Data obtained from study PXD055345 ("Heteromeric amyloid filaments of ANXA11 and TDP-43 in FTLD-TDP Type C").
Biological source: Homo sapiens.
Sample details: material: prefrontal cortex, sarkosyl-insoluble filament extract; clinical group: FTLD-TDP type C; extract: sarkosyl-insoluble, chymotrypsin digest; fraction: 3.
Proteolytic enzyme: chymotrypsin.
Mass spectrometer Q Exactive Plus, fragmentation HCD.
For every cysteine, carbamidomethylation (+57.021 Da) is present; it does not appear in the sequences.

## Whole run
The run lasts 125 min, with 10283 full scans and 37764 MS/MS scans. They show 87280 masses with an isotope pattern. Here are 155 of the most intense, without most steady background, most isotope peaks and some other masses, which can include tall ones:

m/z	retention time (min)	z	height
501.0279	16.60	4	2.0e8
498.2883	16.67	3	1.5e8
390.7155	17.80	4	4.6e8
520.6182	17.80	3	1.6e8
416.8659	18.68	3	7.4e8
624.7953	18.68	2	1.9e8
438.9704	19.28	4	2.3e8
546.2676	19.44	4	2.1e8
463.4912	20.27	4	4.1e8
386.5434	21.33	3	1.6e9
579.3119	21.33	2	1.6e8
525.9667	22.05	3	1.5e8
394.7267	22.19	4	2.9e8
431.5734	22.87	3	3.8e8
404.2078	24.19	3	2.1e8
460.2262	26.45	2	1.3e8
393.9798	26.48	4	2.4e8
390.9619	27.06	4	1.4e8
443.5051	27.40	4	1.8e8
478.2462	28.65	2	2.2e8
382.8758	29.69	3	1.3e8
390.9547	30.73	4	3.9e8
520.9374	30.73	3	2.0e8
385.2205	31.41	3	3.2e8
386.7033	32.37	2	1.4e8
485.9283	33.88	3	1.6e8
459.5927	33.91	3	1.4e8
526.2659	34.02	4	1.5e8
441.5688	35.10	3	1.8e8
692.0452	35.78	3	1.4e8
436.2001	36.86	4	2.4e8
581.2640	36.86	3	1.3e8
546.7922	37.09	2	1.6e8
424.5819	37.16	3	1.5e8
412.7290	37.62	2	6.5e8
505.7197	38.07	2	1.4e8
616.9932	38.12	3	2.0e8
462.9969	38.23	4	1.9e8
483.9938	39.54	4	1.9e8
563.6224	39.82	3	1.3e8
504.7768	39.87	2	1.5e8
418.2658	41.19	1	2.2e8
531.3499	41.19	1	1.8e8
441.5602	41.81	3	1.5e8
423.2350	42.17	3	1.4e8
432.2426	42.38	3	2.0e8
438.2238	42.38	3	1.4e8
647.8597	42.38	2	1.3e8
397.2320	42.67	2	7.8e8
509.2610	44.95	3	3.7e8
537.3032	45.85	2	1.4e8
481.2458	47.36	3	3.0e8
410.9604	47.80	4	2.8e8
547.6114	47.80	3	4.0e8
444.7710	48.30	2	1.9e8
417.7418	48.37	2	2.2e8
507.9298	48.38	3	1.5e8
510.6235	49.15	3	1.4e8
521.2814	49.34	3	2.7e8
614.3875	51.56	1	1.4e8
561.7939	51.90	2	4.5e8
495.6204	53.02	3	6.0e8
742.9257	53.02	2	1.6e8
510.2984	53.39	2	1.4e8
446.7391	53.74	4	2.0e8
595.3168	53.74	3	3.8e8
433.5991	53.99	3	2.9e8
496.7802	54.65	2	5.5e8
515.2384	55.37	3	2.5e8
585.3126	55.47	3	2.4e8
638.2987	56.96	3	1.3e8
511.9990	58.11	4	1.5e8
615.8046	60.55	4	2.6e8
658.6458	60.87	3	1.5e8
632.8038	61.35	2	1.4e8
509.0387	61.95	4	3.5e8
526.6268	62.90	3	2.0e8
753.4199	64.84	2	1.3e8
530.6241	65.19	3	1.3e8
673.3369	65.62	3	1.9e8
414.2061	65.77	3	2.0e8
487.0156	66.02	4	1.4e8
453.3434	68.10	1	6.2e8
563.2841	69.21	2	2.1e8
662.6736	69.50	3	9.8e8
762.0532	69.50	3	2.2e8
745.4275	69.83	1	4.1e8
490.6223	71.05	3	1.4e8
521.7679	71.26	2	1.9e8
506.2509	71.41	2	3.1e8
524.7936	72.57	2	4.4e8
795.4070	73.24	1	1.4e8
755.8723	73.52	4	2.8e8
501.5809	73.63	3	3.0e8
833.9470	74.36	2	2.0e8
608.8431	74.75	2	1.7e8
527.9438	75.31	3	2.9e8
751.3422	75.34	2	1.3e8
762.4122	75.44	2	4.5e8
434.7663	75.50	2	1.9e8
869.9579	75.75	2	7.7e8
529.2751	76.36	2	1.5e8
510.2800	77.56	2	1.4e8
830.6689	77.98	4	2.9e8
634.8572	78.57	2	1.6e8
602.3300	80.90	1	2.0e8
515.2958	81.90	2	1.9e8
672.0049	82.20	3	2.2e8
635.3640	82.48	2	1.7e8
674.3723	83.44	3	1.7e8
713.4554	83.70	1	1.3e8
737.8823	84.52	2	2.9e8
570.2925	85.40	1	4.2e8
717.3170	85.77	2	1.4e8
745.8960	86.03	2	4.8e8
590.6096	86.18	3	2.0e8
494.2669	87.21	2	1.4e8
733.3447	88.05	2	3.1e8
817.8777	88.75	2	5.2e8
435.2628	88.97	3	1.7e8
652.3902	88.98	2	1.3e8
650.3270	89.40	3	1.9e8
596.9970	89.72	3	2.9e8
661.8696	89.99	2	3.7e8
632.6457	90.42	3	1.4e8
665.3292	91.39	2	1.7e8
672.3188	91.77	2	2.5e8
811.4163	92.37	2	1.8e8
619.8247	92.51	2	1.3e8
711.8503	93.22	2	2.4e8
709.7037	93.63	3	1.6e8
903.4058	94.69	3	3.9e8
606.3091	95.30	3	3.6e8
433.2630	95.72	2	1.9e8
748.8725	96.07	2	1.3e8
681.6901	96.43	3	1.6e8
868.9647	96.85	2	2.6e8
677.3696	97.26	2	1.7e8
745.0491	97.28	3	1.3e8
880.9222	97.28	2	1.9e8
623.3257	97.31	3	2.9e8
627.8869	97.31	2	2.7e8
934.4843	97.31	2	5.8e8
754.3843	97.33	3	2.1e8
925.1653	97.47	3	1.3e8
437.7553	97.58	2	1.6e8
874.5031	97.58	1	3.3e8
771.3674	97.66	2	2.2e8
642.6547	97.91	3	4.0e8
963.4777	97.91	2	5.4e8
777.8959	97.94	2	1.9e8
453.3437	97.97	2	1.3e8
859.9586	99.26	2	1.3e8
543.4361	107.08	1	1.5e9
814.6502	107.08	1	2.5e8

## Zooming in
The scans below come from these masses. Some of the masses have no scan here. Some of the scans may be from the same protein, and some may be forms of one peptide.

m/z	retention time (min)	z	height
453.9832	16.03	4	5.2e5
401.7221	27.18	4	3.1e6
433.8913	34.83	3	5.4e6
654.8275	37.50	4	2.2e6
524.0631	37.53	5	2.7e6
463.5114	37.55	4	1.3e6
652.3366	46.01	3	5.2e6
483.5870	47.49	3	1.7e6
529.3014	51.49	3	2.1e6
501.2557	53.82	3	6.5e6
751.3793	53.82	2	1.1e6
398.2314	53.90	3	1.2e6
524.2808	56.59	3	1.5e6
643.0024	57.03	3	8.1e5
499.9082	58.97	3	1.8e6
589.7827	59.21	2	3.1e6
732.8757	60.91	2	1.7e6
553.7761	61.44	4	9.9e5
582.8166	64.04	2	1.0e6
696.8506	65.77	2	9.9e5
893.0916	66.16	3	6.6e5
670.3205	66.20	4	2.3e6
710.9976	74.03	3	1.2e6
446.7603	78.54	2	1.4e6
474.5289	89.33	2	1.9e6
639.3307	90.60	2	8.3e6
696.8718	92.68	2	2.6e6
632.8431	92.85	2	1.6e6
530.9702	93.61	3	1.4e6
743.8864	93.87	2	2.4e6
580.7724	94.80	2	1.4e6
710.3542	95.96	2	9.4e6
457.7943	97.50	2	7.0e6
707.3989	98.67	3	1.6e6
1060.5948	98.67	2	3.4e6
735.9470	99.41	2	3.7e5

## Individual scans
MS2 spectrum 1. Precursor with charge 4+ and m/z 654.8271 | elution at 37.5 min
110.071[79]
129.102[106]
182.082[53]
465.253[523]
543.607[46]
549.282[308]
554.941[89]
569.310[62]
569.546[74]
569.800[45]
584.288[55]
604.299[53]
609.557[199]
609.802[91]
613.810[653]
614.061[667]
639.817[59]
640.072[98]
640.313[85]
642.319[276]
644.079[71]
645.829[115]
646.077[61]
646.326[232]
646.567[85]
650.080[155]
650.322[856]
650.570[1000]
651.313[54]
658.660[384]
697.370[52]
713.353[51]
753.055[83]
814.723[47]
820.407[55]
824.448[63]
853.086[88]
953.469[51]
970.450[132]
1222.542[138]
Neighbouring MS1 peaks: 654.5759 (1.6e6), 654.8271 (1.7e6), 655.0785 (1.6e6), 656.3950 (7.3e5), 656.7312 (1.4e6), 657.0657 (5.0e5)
Proposed sequence: RELQDAQEHDARGRSIAIARCY with an M+1 precursor
Est. probability: 90%
Alternative assignments: -
Protein: Tyrosine-protein phosphatase non-receptor type 23 (PTPN23, Q9H3S7)
Annotation: 110.071 -> Imm-H, 182.082 -> y1, 465.253 -> y12+++, 549.282 -> y14+++, 554.941 -> b14+++, 642.319 -> b5, 650.080 -> parent-H2O++++, 650.322 -> parent-NH3++++, 650.570 -> parent-NH3++++ isotope, 658.660 -> y17+++, 697.370 -> y12++, 713.353 -> b6, 820.407 -> y21+++, 953.469 -> y8, 970.450 -> b8, 1222.542 -> b10

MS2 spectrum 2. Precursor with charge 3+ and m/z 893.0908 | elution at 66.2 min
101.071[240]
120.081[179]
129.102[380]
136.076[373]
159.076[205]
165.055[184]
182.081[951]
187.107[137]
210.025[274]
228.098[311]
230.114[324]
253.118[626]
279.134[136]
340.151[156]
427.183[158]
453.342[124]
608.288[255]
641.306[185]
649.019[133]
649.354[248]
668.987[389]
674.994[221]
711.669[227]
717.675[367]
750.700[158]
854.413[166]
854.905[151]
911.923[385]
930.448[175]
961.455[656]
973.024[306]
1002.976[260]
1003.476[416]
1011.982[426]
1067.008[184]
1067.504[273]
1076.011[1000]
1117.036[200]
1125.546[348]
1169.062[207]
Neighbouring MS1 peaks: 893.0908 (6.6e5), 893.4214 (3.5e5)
Proposed sequence: GVQKDRMDKNASTFEDVTQVSSAY with an M+1 precursor
Est. probability: 90%
Alternative assignments: -
Protein: Src substrate cortactin (CTTN, Q14247)
Annotation: 101.071 -> Imm-Q, 120.081 -> Imm-F, 129.102 -> a2, 136.076 -> Imm-Y, 159.076 -> AS internal, 182.081 -> y1, 187.107 -> VS internal, 230.114 -> TQ internal, 253.118 -> y2, 340.151 -> y3, 427.183 -> y4, 911.923 -> b16++, 930.448 -> b8, 961.455 -> b17++, 1002.976 -> b18-H2O++, 1003.476 -> b18-NH3++, 1011.982 -> b18++, 1067.008 -> b19-H2O++, 1067.504 -> b19-NH3++, 1076.011 -> b19++, 1117.036 -> b20-NH3++, 1125.546 -> b20++, 1169.062 -> b21++

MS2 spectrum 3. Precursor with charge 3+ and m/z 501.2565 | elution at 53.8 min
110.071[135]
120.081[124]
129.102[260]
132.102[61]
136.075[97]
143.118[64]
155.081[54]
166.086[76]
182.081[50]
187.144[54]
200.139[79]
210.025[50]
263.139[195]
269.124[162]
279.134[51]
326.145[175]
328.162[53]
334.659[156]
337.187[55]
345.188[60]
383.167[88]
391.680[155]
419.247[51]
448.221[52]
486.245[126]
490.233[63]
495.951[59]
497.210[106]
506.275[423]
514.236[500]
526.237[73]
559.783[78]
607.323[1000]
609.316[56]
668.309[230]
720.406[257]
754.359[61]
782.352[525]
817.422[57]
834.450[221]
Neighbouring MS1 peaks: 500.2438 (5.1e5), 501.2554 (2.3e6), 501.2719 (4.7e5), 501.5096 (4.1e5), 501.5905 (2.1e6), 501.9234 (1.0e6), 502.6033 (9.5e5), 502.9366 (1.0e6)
Proposed sequence: ADRGNPGNITSRLM
Est. probability: 99%
Alternative assignments: -
Protein: 3-ketoacyl-CoA thiolase, peroxisomal (ACAA1, P09110)
Annotation: 155.081 -> PG internal, 263.139 -> y2, 269.124 -> GNP internal, 326.145 -> b3-NH3, 334.659 -> b7++, 345.188 -> TSR internal, 383.167 -> b4-NH3, 391.680 -> b8++, 419.247 -> y3, 448.221 -> b9++, 490.233 -> b10-NH3++, 497.210 -> b5-NH3, 506.275 -> y4, 514.236 -> b5, 607.323 -> y5, 668.309 -> b7, 720.406 -> y6, 754.359 -> a8, 782.352 -> b8, 817.422 -> y7-NH3, 834.450 -> y7

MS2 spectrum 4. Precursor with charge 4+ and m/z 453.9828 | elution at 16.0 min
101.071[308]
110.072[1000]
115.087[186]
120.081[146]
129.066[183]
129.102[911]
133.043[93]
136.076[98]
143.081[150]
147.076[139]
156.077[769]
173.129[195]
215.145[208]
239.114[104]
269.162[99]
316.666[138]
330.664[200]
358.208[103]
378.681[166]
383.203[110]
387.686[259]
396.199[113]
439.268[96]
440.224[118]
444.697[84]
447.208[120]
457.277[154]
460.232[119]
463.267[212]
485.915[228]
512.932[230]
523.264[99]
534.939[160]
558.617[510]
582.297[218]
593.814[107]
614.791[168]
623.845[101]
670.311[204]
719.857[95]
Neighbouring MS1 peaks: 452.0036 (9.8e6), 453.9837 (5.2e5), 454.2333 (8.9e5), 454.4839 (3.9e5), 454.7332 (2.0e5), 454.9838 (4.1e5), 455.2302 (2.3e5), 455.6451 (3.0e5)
Proposed sequence: GAKTVQGSGHQEHINIH
Est. probability: 90%
Alternative assignments: -
Protein: Src substrate cortactin (CTTN, Q14247)
Annotation: 101.071 -> a2, 110.072 -> Imm-H, 120.081 -> b3-H2O++, 129.066 -> b2, 156.077 -> y1, 269.162 -> y2, 358.208 -> b4, 383.203 -> y3, 439.268 -> b5-H2O, 457.277 -> b5, 485.915 -> y13+++, 614.791 -> y11++, 670.311 -> y12-NH3++

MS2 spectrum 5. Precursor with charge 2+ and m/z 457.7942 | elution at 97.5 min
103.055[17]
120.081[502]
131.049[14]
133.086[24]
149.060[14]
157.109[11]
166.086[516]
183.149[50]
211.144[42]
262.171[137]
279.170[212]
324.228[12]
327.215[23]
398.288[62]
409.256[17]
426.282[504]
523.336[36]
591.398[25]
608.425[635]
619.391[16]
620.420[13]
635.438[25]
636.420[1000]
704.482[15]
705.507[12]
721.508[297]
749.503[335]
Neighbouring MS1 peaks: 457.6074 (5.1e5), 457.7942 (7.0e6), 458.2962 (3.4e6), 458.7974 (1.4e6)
Proposed sequence: RGLVPILF
Est. probability: 99%
Alternative assignments: -
Protein: Mitochondrial nicotinamide adenine dinucleotide transporter SLC25A51 (SLC25A51, Q9H1U9) (or a close relative)
Annotation: 120.081 -> Imm-F, 166.086 -> y1, 183.149 -> PI-CO internal, 211.144 -> PI internal, 262.171 -> b5++, 279.170 -> y2, 324.228 -> PIL internal, 327.215 -> b3, 398.288 -> a4, 409.256 -> b4-NH3, 426.282 -> b4, 523.336 -> b5, 608.425 -> a6, 619.391 -> b6-NH3, 636.420 -> b6, 721.508 -> a7, 749.503 -> b7

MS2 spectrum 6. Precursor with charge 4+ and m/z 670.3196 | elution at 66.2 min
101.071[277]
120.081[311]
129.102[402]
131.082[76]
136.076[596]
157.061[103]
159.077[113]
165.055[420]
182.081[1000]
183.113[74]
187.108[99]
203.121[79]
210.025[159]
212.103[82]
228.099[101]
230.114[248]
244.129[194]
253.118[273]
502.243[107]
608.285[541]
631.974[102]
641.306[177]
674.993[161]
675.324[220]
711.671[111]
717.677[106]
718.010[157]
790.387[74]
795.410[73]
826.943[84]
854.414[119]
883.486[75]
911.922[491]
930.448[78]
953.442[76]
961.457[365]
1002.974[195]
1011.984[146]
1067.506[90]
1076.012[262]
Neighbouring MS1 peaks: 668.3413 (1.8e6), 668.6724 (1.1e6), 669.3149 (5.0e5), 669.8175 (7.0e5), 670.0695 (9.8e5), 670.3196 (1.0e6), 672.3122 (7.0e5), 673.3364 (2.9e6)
Proposed sequence: GVQKDRMDKNASTFEDVTQVSSAY with an M+2 precursor
Est. probability: 90%
Alternative assignments: -
Protein: Src substrate cortactin (CTTN, Q14247)
Annotation: 101.071 -> Imm-Q, 120.081 -> Imm-F, 129.102 -> a2, 131.082 -> AS-CO internal, 136.076 -> Imm-Y, 159.077 -> AS internal, 182.081 -> y1, 187.108 -> VS internal, 212.103 -> TQ-H2O internal, 230.114 -> TQ internal, 244.129 -> KD internal, 253.118 -> y2, 608.285 -> b16+++, 641.306 -> b17+++, 674.993 -> b18+++, 675.324 -> b18+++ isotope, 717.677 -> b19+++, 718.010 -> b19+++ isotope, 911.922 -> b16++, 930.448 -> b8, 961.457 -> b17++, 1002.974 -> b18-H2O++, 1011.984 -> b18++, 1067.506 -> b19-NH3++, 1076.012 -> b19++

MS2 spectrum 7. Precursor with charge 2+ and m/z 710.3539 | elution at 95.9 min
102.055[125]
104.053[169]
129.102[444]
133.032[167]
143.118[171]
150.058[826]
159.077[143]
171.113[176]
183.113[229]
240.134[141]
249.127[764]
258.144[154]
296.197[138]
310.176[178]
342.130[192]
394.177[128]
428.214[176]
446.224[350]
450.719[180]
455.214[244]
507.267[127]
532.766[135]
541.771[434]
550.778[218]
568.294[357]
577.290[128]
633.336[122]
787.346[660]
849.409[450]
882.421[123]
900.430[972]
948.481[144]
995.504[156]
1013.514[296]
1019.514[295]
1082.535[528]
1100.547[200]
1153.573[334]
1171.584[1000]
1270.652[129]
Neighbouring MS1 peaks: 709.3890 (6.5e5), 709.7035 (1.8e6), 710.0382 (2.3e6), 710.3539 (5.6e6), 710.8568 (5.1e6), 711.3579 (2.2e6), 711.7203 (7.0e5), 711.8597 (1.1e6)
Proposed sequence: KDTTPDELLSAVM
Est. probability: 99%
Alternative assignments: -
Protein: 3-ketoacyl-CoA thiolase, peroxisomal (ACAA1, P09110)
Annotation: 102.055 -> Imm-E, 104.053 -> Imm-M, 143.118 -> AV-CO internal, 150.058 -> y1, 159.077 -> SA internal, 171.113 -> AV internal, 240.134 -> SAV-H2O internal, 249.127 -> y2, 258.144 -> SAV internal, 342.130 -> PDE internal, 394.177 -> b7++, 428.214 -> b4-H2O, 446.224 -> b4, 450.719 -> b8++, 455.214 -> PDEL internal, 507.267 -> b9++, 541.771 -> b10-H2O++, 550.778 -> b10++, 568.294 -> PDELL internal, 577.290 -> b11-H2O++, 787.346 -> b7, 882.421 -> b8-H2O, 900.430 -> b8, 995.504 -> b9-H2O, 1013.514 -> b9, 1082.535 -> b10-H2O, 1100.547 -> b10, 1153.573 -> b11-H2O, 1171.584 -> b11, 1270.652 -> b12

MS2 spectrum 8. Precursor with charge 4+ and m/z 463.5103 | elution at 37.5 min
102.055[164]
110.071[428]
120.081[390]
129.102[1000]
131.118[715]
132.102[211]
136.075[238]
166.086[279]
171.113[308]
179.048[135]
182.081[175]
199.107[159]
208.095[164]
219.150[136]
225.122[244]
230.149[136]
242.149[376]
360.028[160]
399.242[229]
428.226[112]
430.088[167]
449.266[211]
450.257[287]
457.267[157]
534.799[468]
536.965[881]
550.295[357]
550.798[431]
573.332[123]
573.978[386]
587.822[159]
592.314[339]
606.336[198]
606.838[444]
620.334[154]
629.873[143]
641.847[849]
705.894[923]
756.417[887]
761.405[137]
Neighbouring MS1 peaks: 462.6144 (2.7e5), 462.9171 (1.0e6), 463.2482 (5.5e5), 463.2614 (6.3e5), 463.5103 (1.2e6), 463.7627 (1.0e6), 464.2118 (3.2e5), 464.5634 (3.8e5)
Proposed sequence: LQPTKVDAAEGRRPQAL with an M+1 precursor
Est. probability: 99%
Alternative assignments: -
Protein: Tyrosine-protein phosphatase non-receptor type 23 (PTPN23, Q9H3S7)
Annotation: 102.055 -> Imm-E, 132.102 -> y1, 171.113 -> PT-CO internal, 199.107 -> PT internal, 225.122 -> b2-NH3, 230.149 -> TK internal, 242.149 -> b2, 399.242 -> y7++, 534.799 -> y10++, 536.965 -> y15+++, 592.314 -> y11++, 641.847 -> y12++, 705.894 -> y13++, 756.417 -> y14++

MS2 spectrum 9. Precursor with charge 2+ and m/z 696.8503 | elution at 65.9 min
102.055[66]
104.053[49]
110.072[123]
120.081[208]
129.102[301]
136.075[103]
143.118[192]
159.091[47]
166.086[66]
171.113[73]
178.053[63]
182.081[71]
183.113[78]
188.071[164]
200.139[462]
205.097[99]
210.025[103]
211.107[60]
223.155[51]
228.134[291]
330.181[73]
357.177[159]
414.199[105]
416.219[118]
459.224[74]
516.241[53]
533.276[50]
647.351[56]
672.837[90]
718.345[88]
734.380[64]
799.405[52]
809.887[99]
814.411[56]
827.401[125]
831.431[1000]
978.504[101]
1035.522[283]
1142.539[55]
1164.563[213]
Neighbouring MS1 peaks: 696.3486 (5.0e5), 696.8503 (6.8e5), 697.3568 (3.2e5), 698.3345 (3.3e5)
Proposed sequence: NLEGFPSGSQSRL with an M+1 precursor
Est. probability: 99%
Alternative assignments: -
Protein: ATP-dependent RNA helicase SUPV3L1, mitochondrial (SUPV3L1, Q8IYB8)
Annotation: 102.055 -> Imm-E, 120.081 -> Imm-F, 200.139 -> a2, 205.097 -> GF internal, 211.107 -> b2-NH3, 228.134 -> b2, 357.177 -> b3, 414.199 -> b4, 416.219 -> y8++, 647.351 -> y6, 734.380 -> y7, 814.411 -> y8-NH3, 831.431 -> y8, 978.504 -> y9, 1035.522 -> y10, 1164.563 -> y11

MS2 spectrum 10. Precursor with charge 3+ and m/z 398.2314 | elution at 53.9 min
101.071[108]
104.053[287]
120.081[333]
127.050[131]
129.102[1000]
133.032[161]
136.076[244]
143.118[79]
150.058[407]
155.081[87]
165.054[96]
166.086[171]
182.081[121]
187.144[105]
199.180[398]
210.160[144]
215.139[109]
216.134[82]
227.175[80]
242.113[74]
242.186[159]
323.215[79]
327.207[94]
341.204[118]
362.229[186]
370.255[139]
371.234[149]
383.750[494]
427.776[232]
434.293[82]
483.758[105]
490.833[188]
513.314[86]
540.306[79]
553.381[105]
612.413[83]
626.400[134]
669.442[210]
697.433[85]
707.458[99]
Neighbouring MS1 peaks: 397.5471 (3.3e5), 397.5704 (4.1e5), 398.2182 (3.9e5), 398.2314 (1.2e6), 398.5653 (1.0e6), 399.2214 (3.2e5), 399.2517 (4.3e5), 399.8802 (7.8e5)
Proposed sequence: LIKLTSKQMM
Est. probability: 75%
Alternative assignments: -
Protein: ATP synthase F(0) complex subunit a (MT-ATP6, P00846), if the peptide is right
Annotation: 101.071 -> Imm-Q, 104.053 -> Imm-M, 150.058 -> y1, 199.180 -> a2, 227.175 -> b2, 483.758 -> y8++, 513.314 -> b9-H2O++, 540.306 -> y9++

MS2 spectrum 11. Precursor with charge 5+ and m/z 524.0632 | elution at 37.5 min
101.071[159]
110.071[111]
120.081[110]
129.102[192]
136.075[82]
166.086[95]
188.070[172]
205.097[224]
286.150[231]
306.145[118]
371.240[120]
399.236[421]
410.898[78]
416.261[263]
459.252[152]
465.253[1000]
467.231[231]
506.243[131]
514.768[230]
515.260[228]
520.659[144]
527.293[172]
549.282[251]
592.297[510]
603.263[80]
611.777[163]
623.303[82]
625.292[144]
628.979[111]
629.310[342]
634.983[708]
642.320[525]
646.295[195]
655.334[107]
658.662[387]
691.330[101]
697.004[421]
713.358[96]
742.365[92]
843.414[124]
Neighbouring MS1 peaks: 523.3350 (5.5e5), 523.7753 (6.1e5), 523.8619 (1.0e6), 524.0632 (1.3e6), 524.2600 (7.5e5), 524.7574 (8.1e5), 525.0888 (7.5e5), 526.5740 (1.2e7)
Proposed sequence: RELQDAQEHDARGRSIAIARCY with an M+1 precursor
Est. probability: 90%
Alternative assignments: -
Protein: Tyrosine-protein phosphatase non-receptor type 23 (PTPN23, Q9H3S7)
Annotation: 101.071 -> Imm-Q, 110.071 -> Imm-H, 136.075 -> Imm-Y, 286.150 -> b2, 371.240 -> a3, 399.236 -> b3, 465.253 -> y12+++, 527.293 -> b4, 549.282 -> y14+++, 592.297 -> y15+++, 603.263 -> b10-NH3++, 611.777 -> b10++, 625.292 -> b5-NH3, 634.983 -> y16+++, 642.320 -> b5, 658.662 -> y17+++, 697.004 -> y18+++, 713.358 -> b6

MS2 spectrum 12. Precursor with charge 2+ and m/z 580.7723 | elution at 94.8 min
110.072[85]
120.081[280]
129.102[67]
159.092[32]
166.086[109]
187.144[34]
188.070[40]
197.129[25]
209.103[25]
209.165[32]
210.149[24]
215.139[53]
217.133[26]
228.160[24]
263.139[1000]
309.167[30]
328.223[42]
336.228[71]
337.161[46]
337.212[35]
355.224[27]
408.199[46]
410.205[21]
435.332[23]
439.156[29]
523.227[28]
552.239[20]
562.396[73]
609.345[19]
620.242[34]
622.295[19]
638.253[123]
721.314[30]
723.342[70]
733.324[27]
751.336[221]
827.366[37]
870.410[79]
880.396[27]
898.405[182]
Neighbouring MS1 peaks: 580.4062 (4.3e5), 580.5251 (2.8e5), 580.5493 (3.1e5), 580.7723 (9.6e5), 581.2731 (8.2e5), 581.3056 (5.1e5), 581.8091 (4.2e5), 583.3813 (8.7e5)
Proposed sequence: GAAHADDLFPF
Est. probability: 99%
Alternative assignments: -
Protein: ATP-dependent RNA helicase SUPV3L1, mitochondrial (SUPV3L1, Q8IYB8)
Annotation: 110.072 -> Imm-H, 120.081 -> Imm-F, 166.086 -> y1, 209.103 -> AH internal, 263.139 -> y2, 309.167 -> a4, 337.161 -> b4, 408.199 -> b5, 410.205 -> y3, 439.156 -> HADD internal, 523.227 -> b6, 620.242 -> b7-H2O, 638.253 -> b7, 723.342 -> a8, 733.324 -> b8-H2O, 751.336 -> b8, 870.410 -> a9, 880.396 -> b9-H2O, 898.405 -> b9

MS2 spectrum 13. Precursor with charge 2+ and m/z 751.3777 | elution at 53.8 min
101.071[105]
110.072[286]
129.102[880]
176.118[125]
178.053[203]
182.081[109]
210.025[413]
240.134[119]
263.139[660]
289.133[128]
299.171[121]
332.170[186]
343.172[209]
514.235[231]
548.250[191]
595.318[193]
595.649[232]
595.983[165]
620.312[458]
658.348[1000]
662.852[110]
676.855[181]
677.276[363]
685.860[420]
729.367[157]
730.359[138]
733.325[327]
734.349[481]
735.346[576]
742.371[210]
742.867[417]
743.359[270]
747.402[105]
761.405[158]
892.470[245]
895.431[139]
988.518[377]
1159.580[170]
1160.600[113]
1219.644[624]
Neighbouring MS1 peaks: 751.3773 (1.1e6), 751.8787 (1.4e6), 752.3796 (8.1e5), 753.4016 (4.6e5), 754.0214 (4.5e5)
Proposed sequence: ADRGNPGNITSRLM
Est. probability: 90%
Alternative assignments: -
Protein: 3-ketoacyl-CoA thiolase, peroxisomal (ACAA1, P09110)
Annotation: 263.139 -> y2, 343.172 -> b3, 514.235 -> b5, 620.312 -> b12++, 658.348 -> y12++, 676.855 -> b13++, 742.371 -> parent-H2O++, 742.867 -> parent-NH3++, 895.431 -> b9, 988.518 -> y9, 1159.580 -> y11

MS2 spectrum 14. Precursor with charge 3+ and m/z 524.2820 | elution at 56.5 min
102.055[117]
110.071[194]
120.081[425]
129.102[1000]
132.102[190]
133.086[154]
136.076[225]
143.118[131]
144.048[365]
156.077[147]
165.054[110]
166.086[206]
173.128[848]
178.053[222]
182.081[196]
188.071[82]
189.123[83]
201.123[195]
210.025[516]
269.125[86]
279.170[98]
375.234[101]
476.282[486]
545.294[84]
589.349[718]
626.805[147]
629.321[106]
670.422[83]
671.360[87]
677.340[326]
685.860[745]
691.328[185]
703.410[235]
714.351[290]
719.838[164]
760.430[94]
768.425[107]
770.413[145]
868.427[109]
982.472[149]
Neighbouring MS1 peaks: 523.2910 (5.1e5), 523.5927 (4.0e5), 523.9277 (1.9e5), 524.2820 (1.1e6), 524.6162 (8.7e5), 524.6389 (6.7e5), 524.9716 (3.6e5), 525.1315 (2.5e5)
Proposed sequence: SLADRGNPGNITSRL
Est. probability: 99%
Alternative assignments: -
Protein: 3-ketoacyl-CoA thiolase, peroxisomal (ACAA1, P09110)
Annotation: 132.102 -> y1, 173.128 -> a2, 201.123 -> b2, 269.125 -> GNP internal, 375.234 -> y3, 476.282 -> y4, 677.340 -> y13-NH3++, 685.860 -> y13++, 703.410 -> y6, 714.351 -> b7, 760.430 -> y7, 868.427 -> b9, 982.472 -> b10

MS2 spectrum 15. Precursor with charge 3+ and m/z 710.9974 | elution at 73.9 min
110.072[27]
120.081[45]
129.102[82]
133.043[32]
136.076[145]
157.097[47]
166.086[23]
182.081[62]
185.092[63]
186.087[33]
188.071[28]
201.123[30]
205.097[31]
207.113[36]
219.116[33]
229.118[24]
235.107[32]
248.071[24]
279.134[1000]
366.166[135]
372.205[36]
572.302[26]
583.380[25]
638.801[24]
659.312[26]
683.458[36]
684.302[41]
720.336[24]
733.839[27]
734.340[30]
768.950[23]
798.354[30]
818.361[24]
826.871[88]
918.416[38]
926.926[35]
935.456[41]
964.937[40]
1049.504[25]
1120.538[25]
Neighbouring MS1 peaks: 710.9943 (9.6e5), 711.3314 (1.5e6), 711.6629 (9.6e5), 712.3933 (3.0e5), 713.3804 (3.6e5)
Proposed sequence: RSGKDDYINASCVEGLSPY
Est. probability: 99%
Alternative assignments: -
Protein: Tyrosine-protein phosphatase non-receptor type 23 (PTPN23, Q9H3S7)
Annotation: 133.043 -> Imm-C(cam), 136.076 -> Imm-Y, 157.097 -> SP-CO internal, 182.081 -> y1, 185.092 -> SP internal, 186.087 -> NA internal, 201.123 -> LS internal, 229.118 -> VE internal, 248.071 -> SC internal, 279.134 -> y2, 366.166 -> y3, 659.312 -> b6, 684.302 -> b12++, 733.839 -> b13++, 734.340 -> b13++ isotope, 798.354 -> b14++, 818.361 -> b15-NH3++, 826.871 -> b15++, 926.926 -> b17++, 935.456 -> b8, 1049.504 -> b9, 1120.538 -> b10

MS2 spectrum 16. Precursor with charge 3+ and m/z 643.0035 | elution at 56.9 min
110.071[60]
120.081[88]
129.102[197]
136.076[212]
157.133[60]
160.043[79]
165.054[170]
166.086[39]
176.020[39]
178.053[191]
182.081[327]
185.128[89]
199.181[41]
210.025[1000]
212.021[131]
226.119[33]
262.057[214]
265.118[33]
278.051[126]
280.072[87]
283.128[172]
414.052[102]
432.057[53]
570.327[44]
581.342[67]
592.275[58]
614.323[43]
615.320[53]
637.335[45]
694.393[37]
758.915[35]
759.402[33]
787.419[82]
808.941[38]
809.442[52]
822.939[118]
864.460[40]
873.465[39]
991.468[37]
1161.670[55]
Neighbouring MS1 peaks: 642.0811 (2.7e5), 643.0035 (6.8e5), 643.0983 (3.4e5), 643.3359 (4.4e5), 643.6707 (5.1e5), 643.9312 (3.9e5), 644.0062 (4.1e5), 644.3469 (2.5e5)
Proposed sequence: IAEGKAPRLPQPEEGATY
Est. probability: 90%
Alternative assignments: -
Protein: Cytosolic 10-formyltetrahydrofolate dehydrogenase (ALDH1L1, O75891)
Annotation: 136.076 -> Imm-Y, 157.133 -> a2, 182.081 -> y1, 185.128 -> b2, 265.118 -> y2-H2O, 283.128 -> y2, 570.327 -> b6, 581.342 -> b11++, 637.335 -> parent-NH3+++, 694.393 -> b13++, 758.915 -> b14++, 787.419 -> b15++, 822.939 -> b16++, 864.460 -> b17-H2O++, 873.465 -> b17++, 1161.670 -> b11

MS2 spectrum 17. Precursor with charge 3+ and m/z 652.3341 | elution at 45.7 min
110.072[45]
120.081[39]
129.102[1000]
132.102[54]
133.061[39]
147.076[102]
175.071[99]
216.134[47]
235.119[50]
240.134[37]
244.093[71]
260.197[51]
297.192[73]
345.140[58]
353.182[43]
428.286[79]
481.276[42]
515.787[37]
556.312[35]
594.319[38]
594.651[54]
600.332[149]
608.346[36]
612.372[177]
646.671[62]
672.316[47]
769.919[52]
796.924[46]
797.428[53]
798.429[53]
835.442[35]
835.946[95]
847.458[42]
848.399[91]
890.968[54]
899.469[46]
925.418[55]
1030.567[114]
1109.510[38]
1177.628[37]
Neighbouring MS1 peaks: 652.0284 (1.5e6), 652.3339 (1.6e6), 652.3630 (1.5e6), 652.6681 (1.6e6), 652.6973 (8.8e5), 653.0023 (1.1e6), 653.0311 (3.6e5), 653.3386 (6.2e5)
Proposed sequence: SSSTSAEKFPSPHPSPAKL
Est. probability: 99%
Alternative assignments: -
Protein: Etoposide-induced protein 2.4 homolog (EI24, O14681)
Annotation: 110.072 -> Imm-H, 120.081 -> Imm-F, 132.102 -> y1, 147.076 -> a2, 175.071 -> b2, 235.119 -> PH internal, 244.093 -> b3-H2O, 260.197 -> y2, 297.192 -> PAK internal, 345.140 -> b4-H2O, 353.182 -> PSPA internal, 428.286 -> y4, 481.276 -> PSPAK internal, 515.787 -> y10++, 612.372 -> y6, 672.316 -> b13++, 796.924 -> y15++, 797.428 -> y15++ isotope, 848.399 -> b17++, 890.968 -> y17++, 925.418 -> b9, 1030.567 -> y10, 1109.510 -> b11, 1177.628 -> y11

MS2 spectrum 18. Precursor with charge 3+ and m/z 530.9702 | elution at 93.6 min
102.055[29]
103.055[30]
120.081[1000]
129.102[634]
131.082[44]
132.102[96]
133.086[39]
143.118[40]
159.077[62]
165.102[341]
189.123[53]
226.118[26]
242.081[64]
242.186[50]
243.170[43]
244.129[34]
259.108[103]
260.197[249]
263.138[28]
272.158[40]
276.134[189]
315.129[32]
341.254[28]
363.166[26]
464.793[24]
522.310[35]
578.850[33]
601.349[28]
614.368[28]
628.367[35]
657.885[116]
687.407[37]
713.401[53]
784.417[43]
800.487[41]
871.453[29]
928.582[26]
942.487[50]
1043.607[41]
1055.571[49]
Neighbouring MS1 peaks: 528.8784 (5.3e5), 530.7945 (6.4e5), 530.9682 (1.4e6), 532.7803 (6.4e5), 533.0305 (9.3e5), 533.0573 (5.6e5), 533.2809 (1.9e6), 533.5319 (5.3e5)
Proposed sequence: FQSALDKLNEAIKL with an M+1 precursor
Est. probability: 99%
Alternative assignments: -
Protein: Tyrosine-protein phosphatase non-receptor type 23 (PTPN23, Q9H3S7)
Annotation: 102.055 -> Imm-E, 120.081 -> Imm-F, 131.082 -> SA-CO internal, 132.102 -> y1, 159.077 -> SA internal, 242.186 -> y2-H2O, 243.170 -> y2-NH3, 244.129 -> DK internal, 259.108 -> b2-NH3, 260.197 -> y2, 272.158 -> SAL internal, 276.134 -> b2, 315.129 -> NEA internal, 363.166 -> b3, 464.793 -> y8++, 522.310 -> y9++, 578.850 -> y10++, 614.368 -> y11++, 657.885 -> y12++, 687.407 -> y6, 713.401 -> y13-NH3++, 800.487 -> y7, 928.582 -> y8, 1043.607 -> y9

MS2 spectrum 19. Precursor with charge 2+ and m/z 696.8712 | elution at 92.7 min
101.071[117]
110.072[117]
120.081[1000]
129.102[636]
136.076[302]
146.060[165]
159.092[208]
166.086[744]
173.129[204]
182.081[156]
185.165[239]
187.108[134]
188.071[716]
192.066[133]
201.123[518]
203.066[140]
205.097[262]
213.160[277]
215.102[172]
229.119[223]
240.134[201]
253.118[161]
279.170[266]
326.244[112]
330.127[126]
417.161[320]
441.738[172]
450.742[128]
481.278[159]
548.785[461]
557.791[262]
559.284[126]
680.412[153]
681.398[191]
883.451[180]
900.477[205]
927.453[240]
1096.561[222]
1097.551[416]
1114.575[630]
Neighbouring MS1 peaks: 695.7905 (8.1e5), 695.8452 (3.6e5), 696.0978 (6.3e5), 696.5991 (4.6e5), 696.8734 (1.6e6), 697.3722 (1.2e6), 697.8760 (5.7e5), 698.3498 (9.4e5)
Proposed sequence: QKAGLTVSDVDIF
Est. probability: 90%
Alternative assignments: -
Protein: 3-ketoacyl-CoA thiolase, peroxisomal (ACAA1, P09110)
Annotation: 101.071 -> a1, 120.081 -> Imm-F, 166.086 -> y1, 173.129 -> TV-CO internal, 187.108 -> VS internal, 201.123 -> TV internal, 203.066 -> SD internal, 215.102 -> DV internal, 229.119 -> DI internal, 240.134 -> b2-NH3, 279.170 -> y2, 330.127 -> DVD internal, 417.161 -> SDVD internal, 441.738 -> b9-H2O++, 450.742 -> b9++, 481.278 -> b5-NH3, 548.785 -> b11-H2O++, 557.791 -> b11++, 680.412 -> b7-H2O, 681.398 -> b7-NH3, 883.451 -> b9-NH3, 900.477 -> b9, 1096.561 -> b11-H2O, 1097.551 -> b11-NH3, 1114.575 -> b11

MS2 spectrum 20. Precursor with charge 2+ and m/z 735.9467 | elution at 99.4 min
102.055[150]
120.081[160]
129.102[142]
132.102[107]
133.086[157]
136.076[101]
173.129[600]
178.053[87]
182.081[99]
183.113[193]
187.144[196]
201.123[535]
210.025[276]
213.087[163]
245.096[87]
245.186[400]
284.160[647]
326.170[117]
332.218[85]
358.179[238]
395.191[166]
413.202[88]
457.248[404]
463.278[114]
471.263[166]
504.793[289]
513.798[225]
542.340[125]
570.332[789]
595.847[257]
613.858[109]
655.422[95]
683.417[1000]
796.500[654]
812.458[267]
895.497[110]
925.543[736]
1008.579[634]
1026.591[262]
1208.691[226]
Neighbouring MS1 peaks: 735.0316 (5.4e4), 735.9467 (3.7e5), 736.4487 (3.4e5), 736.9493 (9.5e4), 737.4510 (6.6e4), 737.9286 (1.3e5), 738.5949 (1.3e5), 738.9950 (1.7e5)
Proposed sequence: IPM[Oxidation]LVIIETISLL
Est. probability: 80%
Alternative assignments: PM[Oxidation]LVIIETISLLI 15%
Different peptides fit this precursor.
Protein: ATP synthase F(0) complex subunit a (MT-ATP6, P00846), if the peptide is right
Annotation for the leading candidate: 102.055 -> Imm-E, 132.102 -> y1, 173.129 -> IS-CO internal, 183.113 -> IS-H2O internal, 201.123 -> IS internal, 245.096 -> PM[Oxidation] internal, 245.186 -> y2, 332.218 -> y3, 358.179 -> b3, 457.248 -> PM[Oxidation]LV internal, 471.263 -> b4, 542.340 -> a5, 570.332 -> b5, 655.422 -> a6, 683.417 -> b6, 796.500 -> b7, 925.543 -> b8, 1008.579 -> b9-H2O, 1026.591 -> b9, 1208.691 -> b11-H2O

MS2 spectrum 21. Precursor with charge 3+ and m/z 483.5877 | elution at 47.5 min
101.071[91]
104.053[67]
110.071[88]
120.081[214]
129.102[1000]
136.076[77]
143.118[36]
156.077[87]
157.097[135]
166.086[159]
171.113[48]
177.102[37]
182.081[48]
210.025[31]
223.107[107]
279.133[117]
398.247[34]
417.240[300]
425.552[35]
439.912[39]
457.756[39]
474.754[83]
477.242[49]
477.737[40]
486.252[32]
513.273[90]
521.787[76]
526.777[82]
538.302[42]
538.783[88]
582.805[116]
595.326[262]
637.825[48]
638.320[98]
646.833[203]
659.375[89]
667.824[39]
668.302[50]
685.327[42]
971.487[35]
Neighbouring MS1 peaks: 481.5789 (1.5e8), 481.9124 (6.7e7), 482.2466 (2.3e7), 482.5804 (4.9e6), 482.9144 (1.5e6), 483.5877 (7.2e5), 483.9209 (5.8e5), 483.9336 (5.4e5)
Proposed sequence: GVQADRVDKSAVGF
Est. probability: 90%
Alternative assignments: -
Protein: Src substrate cortactin (CTTN, Q14247)
Annotation: 101.071 -> Imm-Q, 120.081 -> Imm-F, 129.102 -> a2, 143.118 -> AV-CO internal, 157.097 -> b2, 166.086 -> y1, 171.113 -> AV internal, 223.107 -> y2, 582.805 -> y11++, 637.825 -> y12-H2O++, 638.320 -> y12-NH3++, 646.833 -> y12++

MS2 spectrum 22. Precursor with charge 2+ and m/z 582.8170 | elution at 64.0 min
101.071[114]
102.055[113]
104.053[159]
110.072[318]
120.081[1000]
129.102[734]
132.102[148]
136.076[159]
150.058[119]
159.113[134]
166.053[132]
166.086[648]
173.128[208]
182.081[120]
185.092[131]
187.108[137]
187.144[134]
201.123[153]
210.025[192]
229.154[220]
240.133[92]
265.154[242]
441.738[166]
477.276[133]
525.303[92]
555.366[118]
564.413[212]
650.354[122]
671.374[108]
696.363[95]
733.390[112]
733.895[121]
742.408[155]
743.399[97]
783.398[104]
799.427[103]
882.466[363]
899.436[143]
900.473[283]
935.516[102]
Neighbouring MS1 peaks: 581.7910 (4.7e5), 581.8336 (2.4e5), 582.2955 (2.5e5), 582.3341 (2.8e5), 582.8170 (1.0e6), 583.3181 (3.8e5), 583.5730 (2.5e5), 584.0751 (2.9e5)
Proposed sequence: VSDKLQAGTVF
Est. probability: 99%
Alternative assignments: -
Protein: Cytosolic 10-formyltetrahydrofolate dehydrogenase (ALDH1L1, O75891)
Annotation: 101.071 -> Imm-Q, 120.081 -> Imm-F, 159.113 -> a2, 166.086 -> y1, 173.128 -> TV-CO internal, 187.108 -> b2, 201.123 -> TV internal, 265.154 -> y2, 441.738 -> b9-H2O++, 525.303 -> b5-H2O, 671.374 -> b6, 742.408 -> b7, 799.427 -> b8, 882.466 -> b9-H2O, 900.473 -> b9

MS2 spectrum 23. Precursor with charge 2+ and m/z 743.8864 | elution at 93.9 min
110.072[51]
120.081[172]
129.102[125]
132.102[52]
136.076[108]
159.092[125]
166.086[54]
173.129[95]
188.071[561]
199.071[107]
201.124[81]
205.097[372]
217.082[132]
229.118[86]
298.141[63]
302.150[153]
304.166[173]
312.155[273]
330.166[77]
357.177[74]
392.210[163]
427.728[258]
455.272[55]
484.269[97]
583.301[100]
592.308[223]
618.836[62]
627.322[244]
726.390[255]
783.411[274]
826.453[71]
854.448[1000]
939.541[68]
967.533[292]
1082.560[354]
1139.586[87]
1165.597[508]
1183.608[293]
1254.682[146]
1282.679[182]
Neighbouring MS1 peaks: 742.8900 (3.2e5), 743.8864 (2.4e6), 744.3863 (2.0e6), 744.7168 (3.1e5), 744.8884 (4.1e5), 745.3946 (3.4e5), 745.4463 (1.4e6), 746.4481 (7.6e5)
Proposed sequence: RGQLGDVGALDTVW
Est. probability: 99%
Alternative assignments: -
Protein: Tyrosine-protein phosphatase non-receptor type 23 (PTPN23, Q9H3S7)
Annotation: 159.092 -> Imm-W, 173.129 -> TV-CO internal, 199.071 -> DT-H2O internal, 201.124 -> TV internal, 205.097 -> y1, 217.082 -> DT internal, 229.118 -> LD internal, 304.166 -> y2, 312.155 -> LDT-H2O internal, 330.166 -> LDT internal, 357.177 -> GALD internal, 392.210 -> b8++, 427.728 -> b9++, 455.272 -> b4, 484.269 -> b10++, 583.301 -> b12-H2O++, 592.308 -> b12++, 627.322 -> b6, 726.390 -> b7, 783.411 -> b8, 826.453 -> a9, 854.448 -> b9, 939.541 -> a10, 967.533 -> b10, 1082.560 -> b11, 1165.597 -> b12-H2O, 1183.608 -> b12, 1254.682 -> a13, 1282.679 -> b13

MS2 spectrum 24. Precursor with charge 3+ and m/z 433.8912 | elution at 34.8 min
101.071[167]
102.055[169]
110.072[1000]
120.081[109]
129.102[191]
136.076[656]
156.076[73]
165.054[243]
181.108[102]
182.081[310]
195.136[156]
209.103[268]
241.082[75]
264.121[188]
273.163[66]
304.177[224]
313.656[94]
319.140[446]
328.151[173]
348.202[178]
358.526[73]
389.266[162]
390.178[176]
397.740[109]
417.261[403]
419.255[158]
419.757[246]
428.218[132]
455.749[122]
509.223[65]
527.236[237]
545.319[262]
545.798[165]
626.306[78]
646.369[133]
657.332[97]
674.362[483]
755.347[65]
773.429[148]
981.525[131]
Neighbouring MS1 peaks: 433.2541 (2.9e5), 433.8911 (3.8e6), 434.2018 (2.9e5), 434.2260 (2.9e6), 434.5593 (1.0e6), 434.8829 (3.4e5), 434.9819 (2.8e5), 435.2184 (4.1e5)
Proposed sequence: RFIQEVHAHY
Est. probability: 99%
Alternative assignments: -
Protein: Tyrosine-protein phosphatase non-receptor type 23 (PTPN23, Q9H3S7)
Annotation: 101.071 -> Imm-Q, 102.055 -> Imm-E, 110.072 -> Imm-H, 120.081 -> Imm-F, 136.076 -> Imm-Y, 181.108 -> HA-CO internal, 182.081 -> y1, 209.103 -> HA internal, 264.121 -> y4++, 273.163 -> b4++, 304.177 -> b2, 313.656 -> y5++, 319.140 -> y2, 389.266 -> a3, 390.178 -> y3, 417.261 -> b3, 428.218 -> parent-NH3+++, 455.749 -> b7++, 509.223 -> y4-H2O, 527.236 -> y4, 545.319 -> b4, 626.306 -> y5, 646.369 -> a5, 657.332 -> b5-NH3, 674.362 -> b5, 755.347 -> y6, 773.429 -> b6, 981.525 -> b8

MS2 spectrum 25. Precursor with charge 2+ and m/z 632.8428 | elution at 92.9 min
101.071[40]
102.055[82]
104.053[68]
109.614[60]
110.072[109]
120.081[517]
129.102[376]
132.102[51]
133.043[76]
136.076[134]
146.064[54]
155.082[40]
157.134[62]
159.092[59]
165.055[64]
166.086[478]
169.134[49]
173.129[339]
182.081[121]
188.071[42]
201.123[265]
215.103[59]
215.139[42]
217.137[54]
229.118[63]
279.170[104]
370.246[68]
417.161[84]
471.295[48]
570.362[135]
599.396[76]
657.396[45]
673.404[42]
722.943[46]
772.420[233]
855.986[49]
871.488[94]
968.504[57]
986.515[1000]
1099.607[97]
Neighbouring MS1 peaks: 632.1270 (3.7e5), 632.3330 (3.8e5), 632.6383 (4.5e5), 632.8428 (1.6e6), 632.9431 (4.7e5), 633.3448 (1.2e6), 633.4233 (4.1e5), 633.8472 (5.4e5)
Against scan 19, the neutral mass is about 128.06 Da lighter. Shared peaks include scan 19's y1 and y2. Moved by the same mass: scan 19's b9 to 772.420 (b8 here), b11 to 986.515 (b10 here).
Proposed sequence: KAGLTVSDVDIF
Est. probability: 99%
Alternative assignments: -
Protein: 3-ketoacyl-CoA thiolase, peroxisomal (ACAA1, P09110)
Annotation: 120.081 -> Imm-F, 166.086 -> y1, 173.129 -> TV-CO internal, 201.123 -> TV internal, 215.103 -> DV internal, 215.139 -> LT internal, 229.118 -> DI internal, 279.170 -> y2, 370.246 -> b4, 417.161 -> SDVD internal, 471.295 -> b5, 570.362 -> b6, 657.396 -> b7, 772.420 -> b8, 871.488 -> b9, 968.504 -> b10-H2O, 986.515 -> b10, 1099.607 -> b11

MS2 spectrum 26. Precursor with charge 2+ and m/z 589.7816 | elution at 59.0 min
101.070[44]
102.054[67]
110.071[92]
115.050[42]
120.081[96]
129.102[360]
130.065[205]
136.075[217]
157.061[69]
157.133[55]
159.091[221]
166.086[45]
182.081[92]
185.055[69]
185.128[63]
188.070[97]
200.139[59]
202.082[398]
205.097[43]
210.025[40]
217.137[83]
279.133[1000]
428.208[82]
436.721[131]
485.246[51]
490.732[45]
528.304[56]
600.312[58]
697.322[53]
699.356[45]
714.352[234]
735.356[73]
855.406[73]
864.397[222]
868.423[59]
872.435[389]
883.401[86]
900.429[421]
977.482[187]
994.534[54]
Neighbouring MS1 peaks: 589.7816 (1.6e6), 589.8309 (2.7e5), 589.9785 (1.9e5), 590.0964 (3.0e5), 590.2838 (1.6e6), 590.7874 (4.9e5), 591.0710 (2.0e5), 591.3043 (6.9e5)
Proposed sequence: SNIERNWPY
Est. probability: 99%
Alternative assignments: -
Protein: Etoposide-induced protein 2.4 homolog (EI24, O14681)
Annotation: 102.054 -> Imm-E, 136.075 -> Imm-Y, 159.091 -> Imm-W, 182.081 -> y1, 185.055 -> b2-NH3, 202.082 -> b2, 279.133 -> y2, 490.732 -> b8-NH3++, 600.312 -> b5, 697.322 -> b6-NH3, 714.352 -> b6, 735.356 -> y5, 864.397 -> y6, 872.435 -> a7, 883.401 -> b7-NH3, 900.429 -> b7, 977.482 -> y7

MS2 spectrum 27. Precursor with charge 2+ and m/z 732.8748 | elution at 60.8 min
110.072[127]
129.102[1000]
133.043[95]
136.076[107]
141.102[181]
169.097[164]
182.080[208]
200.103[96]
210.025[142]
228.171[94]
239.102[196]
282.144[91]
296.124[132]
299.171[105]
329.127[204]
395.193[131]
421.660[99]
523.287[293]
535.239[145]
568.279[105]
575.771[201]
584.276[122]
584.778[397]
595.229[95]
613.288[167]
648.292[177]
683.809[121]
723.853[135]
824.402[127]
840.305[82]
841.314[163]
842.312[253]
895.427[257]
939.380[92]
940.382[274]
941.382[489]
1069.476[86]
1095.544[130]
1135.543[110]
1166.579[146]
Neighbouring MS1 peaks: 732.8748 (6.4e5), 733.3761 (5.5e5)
Proposed sequence: QAVASIAGGIRN[Deamidated]GSY
Est. probability: 80%
Alternative assignments: -
Protein: 3-ketoacyl-CoA thiolase, peroxisomal (ACAA1, P09110), if the peptide is right
Annotation: 136.076 -> Imm-Y, 182.080 -> y1, 200.103 -> b2, 282.144 -> b3-NH3, 299.171 -> b3, 895.427 -> y9, 1095.544 -> y11, 1166.579 -> y12

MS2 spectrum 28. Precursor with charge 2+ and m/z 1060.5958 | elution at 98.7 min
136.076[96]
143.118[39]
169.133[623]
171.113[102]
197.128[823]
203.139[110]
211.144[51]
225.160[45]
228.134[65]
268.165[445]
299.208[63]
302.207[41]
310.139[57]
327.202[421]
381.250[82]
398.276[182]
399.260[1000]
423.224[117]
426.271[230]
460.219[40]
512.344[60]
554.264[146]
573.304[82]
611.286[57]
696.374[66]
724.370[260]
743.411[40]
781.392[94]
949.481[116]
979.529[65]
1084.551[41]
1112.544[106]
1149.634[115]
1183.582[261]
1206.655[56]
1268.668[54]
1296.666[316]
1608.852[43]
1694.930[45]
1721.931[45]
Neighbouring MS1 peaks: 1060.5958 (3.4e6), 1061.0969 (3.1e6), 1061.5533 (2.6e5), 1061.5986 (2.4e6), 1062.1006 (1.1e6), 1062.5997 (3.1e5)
Proposed sequence: AVVGVPPDIMGIGPAYAIPVAL
Est. probability: 90%
Alternative assignments: -
Protein: 3-ketoacyl-CoA thiolase, peroxisomal (ACAA1, P09110)
Annotation: 136.076 -> Imm-Y, 143.118 -> a2, 171.113 -> b2, 203.139 -> y2, 228.134 -> GIG internal, 268.165 -> IGP internal, 299.208 -> a4, 302.207 -> y3, 310.139 -> PPD internal, 327.202 -> b4, 381.250 -> y4-H2O, 398.276 -> a5, 399.260 -> y4, 423.224 -> PPDI internal, 426.271 -> b5, 512.344 -> y5, 554.264 -> PPDIM internal, 611.286 -> PPDIMG internal, 979.529 -> b10, 1149.634 -> b12, 1206.655 -> b13, 1608.852 -> b17, 1694.930 -> y17, 1721.931 -> b18

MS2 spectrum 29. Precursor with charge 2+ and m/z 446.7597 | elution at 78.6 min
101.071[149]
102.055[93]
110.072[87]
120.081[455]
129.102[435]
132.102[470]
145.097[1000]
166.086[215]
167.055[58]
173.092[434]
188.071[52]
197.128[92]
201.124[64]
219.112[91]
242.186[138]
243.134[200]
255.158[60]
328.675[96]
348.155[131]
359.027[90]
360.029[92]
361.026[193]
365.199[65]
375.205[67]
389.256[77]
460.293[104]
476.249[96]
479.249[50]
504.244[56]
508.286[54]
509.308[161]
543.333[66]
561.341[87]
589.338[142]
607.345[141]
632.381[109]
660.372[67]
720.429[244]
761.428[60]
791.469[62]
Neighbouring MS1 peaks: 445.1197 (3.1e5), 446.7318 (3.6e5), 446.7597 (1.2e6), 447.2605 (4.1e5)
Proposed sequence: TALKFAEL
Est. probability: 99%
Alternative assignments: -
Protein: Cytosolic 10-formyltetrahydrofolate dehydrogenase (ALDH1L1, O75891) (or a close relative)
Annotation: 102.055 -> Imm-E, 120.081 -> Imm-F, 132.102 -> y1, 145.097 -> a2, 173.092 -> b2, 219.112 -> FA internal, 242.186 -> LK internal, 243.134 -> y2-H2O, 348.155 -> FAE internal, 389.256 -> LKF internal, 460.293 -> ALKF internal, 476.249 -> KFAE internal, 479.249 -> y4, 543.333 -> b5-H2O, 561.341 -> b5, 589.338 -> y5-H2O, 607.345 -> y5, 632.381 -> b6, 720.429 -> y6, 791.469 -> y7

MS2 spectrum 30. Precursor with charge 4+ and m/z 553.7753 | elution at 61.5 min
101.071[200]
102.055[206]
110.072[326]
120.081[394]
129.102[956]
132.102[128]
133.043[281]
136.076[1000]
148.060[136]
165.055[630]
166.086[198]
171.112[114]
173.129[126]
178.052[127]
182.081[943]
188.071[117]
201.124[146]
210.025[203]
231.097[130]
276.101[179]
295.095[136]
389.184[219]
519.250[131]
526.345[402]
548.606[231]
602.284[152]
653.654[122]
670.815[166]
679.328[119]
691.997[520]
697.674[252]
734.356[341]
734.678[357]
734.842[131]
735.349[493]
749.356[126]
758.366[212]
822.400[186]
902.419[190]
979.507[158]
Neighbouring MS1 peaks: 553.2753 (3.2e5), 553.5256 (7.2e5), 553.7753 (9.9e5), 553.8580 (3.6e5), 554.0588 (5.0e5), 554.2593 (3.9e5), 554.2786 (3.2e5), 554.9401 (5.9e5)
Proposed sequence: SGKSVAHEDIKYEQACILY with an M+1 precursor
Est. probability: 60%
Alternative assignments: -
Protein: Tyrosine-protein phosphatase non-receptor type 23 (PTPN23, Q9H3S7), if the peptide is right
Annotation: 101.071 -> Imm-Q, 102.055 -> Imm-E, 110.072 -> Imm-H, 133.043 -> Imm-C(cam), 136.076 -> Imm-Y, 182.081 -> y1, 548.606 -> b15+++, 822.400 -> b15++, 902.419 -> b16++

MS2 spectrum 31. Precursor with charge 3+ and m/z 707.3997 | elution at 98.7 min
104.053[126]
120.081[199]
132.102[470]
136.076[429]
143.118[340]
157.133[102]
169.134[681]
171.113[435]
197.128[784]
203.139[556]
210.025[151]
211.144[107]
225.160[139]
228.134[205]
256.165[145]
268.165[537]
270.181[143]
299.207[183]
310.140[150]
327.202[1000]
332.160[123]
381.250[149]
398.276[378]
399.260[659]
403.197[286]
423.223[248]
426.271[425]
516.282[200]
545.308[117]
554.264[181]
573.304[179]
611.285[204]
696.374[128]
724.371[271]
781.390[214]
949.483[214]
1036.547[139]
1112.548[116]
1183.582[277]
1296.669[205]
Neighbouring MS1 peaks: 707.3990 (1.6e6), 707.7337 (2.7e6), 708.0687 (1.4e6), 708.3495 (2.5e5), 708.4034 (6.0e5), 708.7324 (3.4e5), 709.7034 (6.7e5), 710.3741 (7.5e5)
The same neutral mass as scan 28, at another charge and at about the same time. Recurring here: that scan's b2, b4, b5, y2 and y4.
Proposed sequence: AVVGVPPDIMGIGPAYAIPVAL
Est. probability: 90%
Alternative assignments: -
Protein: 3-ketoacyl-CoA thiolase, peroxisomal (ACAA1, P09110)
Annotation: 104.053 -> Imm-M, 132.102 -> y1, 136.076 -> Imm-Y, 143.118 -> a2, 169.134 -> VP-CO internal, 171.113 -> b2, 197.128 -> VP internal, 203.139 -> y2, 211.144 -> IP internal, 228.134 -> GIG internal, 256.165 -> VVG internal, 268.165 -> IGP internal, 270.181 -> b3, 299.207 -> a4, 310.140 -> PPD internal, 327.202 -> b4, 332.160 -> PAY internal, 381.250 -> y4-H2O, 398.276 -> a5, 399.260 -> y4, 403.197 -> PAYA internal, 423.223 -> PPDI internal, 426.271 -> b5, 516.282 -> PAYAI internal, 554.264 -> PPDIM internal, 611.285 -> PPDIMG internal, 1036.547 -> b11

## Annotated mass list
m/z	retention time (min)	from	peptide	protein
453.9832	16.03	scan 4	GAKTVQGSGHQEHINIH	CTTN
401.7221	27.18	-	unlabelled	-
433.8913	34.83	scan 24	RFIQEVHAHY	PTPN23
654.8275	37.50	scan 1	RELQDAQEHDARGRSIAIARCY with an M+1 precursor	PTPN23
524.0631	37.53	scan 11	RELQDAQEHDARGRSIAIARCY with an M+1 precursor	PTPN23
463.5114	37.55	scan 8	LQPTKVDAAEGRRPQAL with an M+1 precursor	PTPN23
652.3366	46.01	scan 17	SSSTSAEKFPSPHPSPAKL	EI24
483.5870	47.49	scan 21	GVQADRVDKSAVGF	CTTN
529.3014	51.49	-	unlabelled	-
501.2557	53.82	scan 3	ADRGNPGNITSRLM	ACAA1
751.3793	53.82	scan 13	ADRGNPGNITSRLM	ACAA1
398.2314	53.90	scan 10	LIKLTSKQMM (uncertain)	MT-ATP6, if the peptide is right
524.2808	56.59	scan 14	SLADRGNPGNITSRL	ACAA1
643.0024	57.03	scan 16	IAEGKAPRLPQPEEGATY	ALDH1L1
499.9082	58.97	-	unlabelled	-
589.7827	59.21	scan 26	SNIERNWPY	EI24
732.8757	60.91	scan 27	QAVASIAGGIRN[Deamidated]GSY (uncertain)	ACAA1, if the peptide is right
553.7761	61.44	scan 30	SGKSVAHEDIKYEQACILY with an M+1 precursor (uncertain)	PTPN23, if the peptide is right
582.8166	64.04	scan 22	VSDKLQAGTVF	ALDH1L1
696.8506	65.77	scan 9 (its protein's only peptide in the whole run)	NLEGFPSGSQSRL with an M+1 precursor	SUPV3L1 (rests on one peptide)
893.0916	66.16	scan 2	GVQKDRMDKNASTFEDVTQVSSAY with an M+1 precursor	CTTN
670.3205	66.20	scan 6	GVQKDRMDKNASTFEDVTQVSSAY with an M+2 precursor	CTTN
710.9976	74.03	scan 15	RSGKDDYINASCVEGLSPY	PTPN23
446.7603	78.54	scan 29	TALKFAEL	ALDH1L1 (or a close relative)
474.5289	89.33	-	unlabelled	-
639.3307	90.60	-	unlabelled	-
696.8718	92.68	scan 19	QKAGLTVSDVDIF	ACAA1
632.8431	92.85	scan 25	KAGLTVSDVDIF	ACAA1
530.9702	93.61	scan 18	FQSALDKLNEAIKL with an M+1 precursor	PTPN23
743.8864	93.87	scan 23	RGQLGDVGALDTVW	PTPN23
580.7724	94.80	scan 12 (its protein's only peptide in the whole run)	GAAHADDLFPF	SUPV3L1 (rests on one peptide)
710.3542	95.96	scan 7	KDTTPDELLSAVM	ACAA1
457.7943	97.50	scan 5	RGLVPILF	SLC25A51 (or a close relative)
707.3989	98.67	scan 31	AVVGVPPDIMGIGPAYAIPVAL	ACAA1
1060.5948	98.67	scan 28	AVVGVPPDIMGIGPAYAIPVAL	ACAA1
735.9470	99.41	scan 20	IPM[Oxidation]LVIIETISLL (uncertain)	MT-ATP6, if the peptide is right

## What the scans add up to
- Scans 1, 8, 11, 15, 18, 23 and 24: 6 peptides of Tyrosine-protein phosphatase non-receptor type 23 (PTPN23, Q9H3S7). These scans cover residues 273-286, 1141-1157, 1182-1217, 1237-1255 and 1369-1378 of its 1636 residues. Scan 30 may belong here too.
- Scans 2, 4, 6 and 21: 3 peptides of Src substrate cortactin (CTTN, Q14247). These scans cover residues 40-56, 163-176 and 311-334 of its 550 residues.
- Scans 3, 7, 13, 14, 19, 25, 28 and 31: 6 peptides of 3-ketoacyl-CoA thiolase, peroxisomal (ACAA1, P09110). These scans cover residues 57-69, 154-169 and 308-342 of its 424 residues. Scan 27 may belong here too.
- Scans 9 and 12: 2 peptides of ATP-dependent RNA helicase SUPV3L1, mitochondrial (SUPV3L1, Q8IYB8). These scans cover residues 151-161 and 687-699 of its 786 residues.
- Scans 16, 22 and 29: 3 peptides of Cytosolic 10-formyltetrahydrofolate dehydrogenase (ALDH1L1, O75891). These scans cover residues 183-200, 605-612 and 849-859 of its 902 residues. 1 of the peptides could also come from a close relative.
- Scans 17 and 26: 2 peptides of Etoposide-induced protein 2.4 homolog (EI24, O14681). These scans cover residues 233-241 and 316-334 of its 340 residues.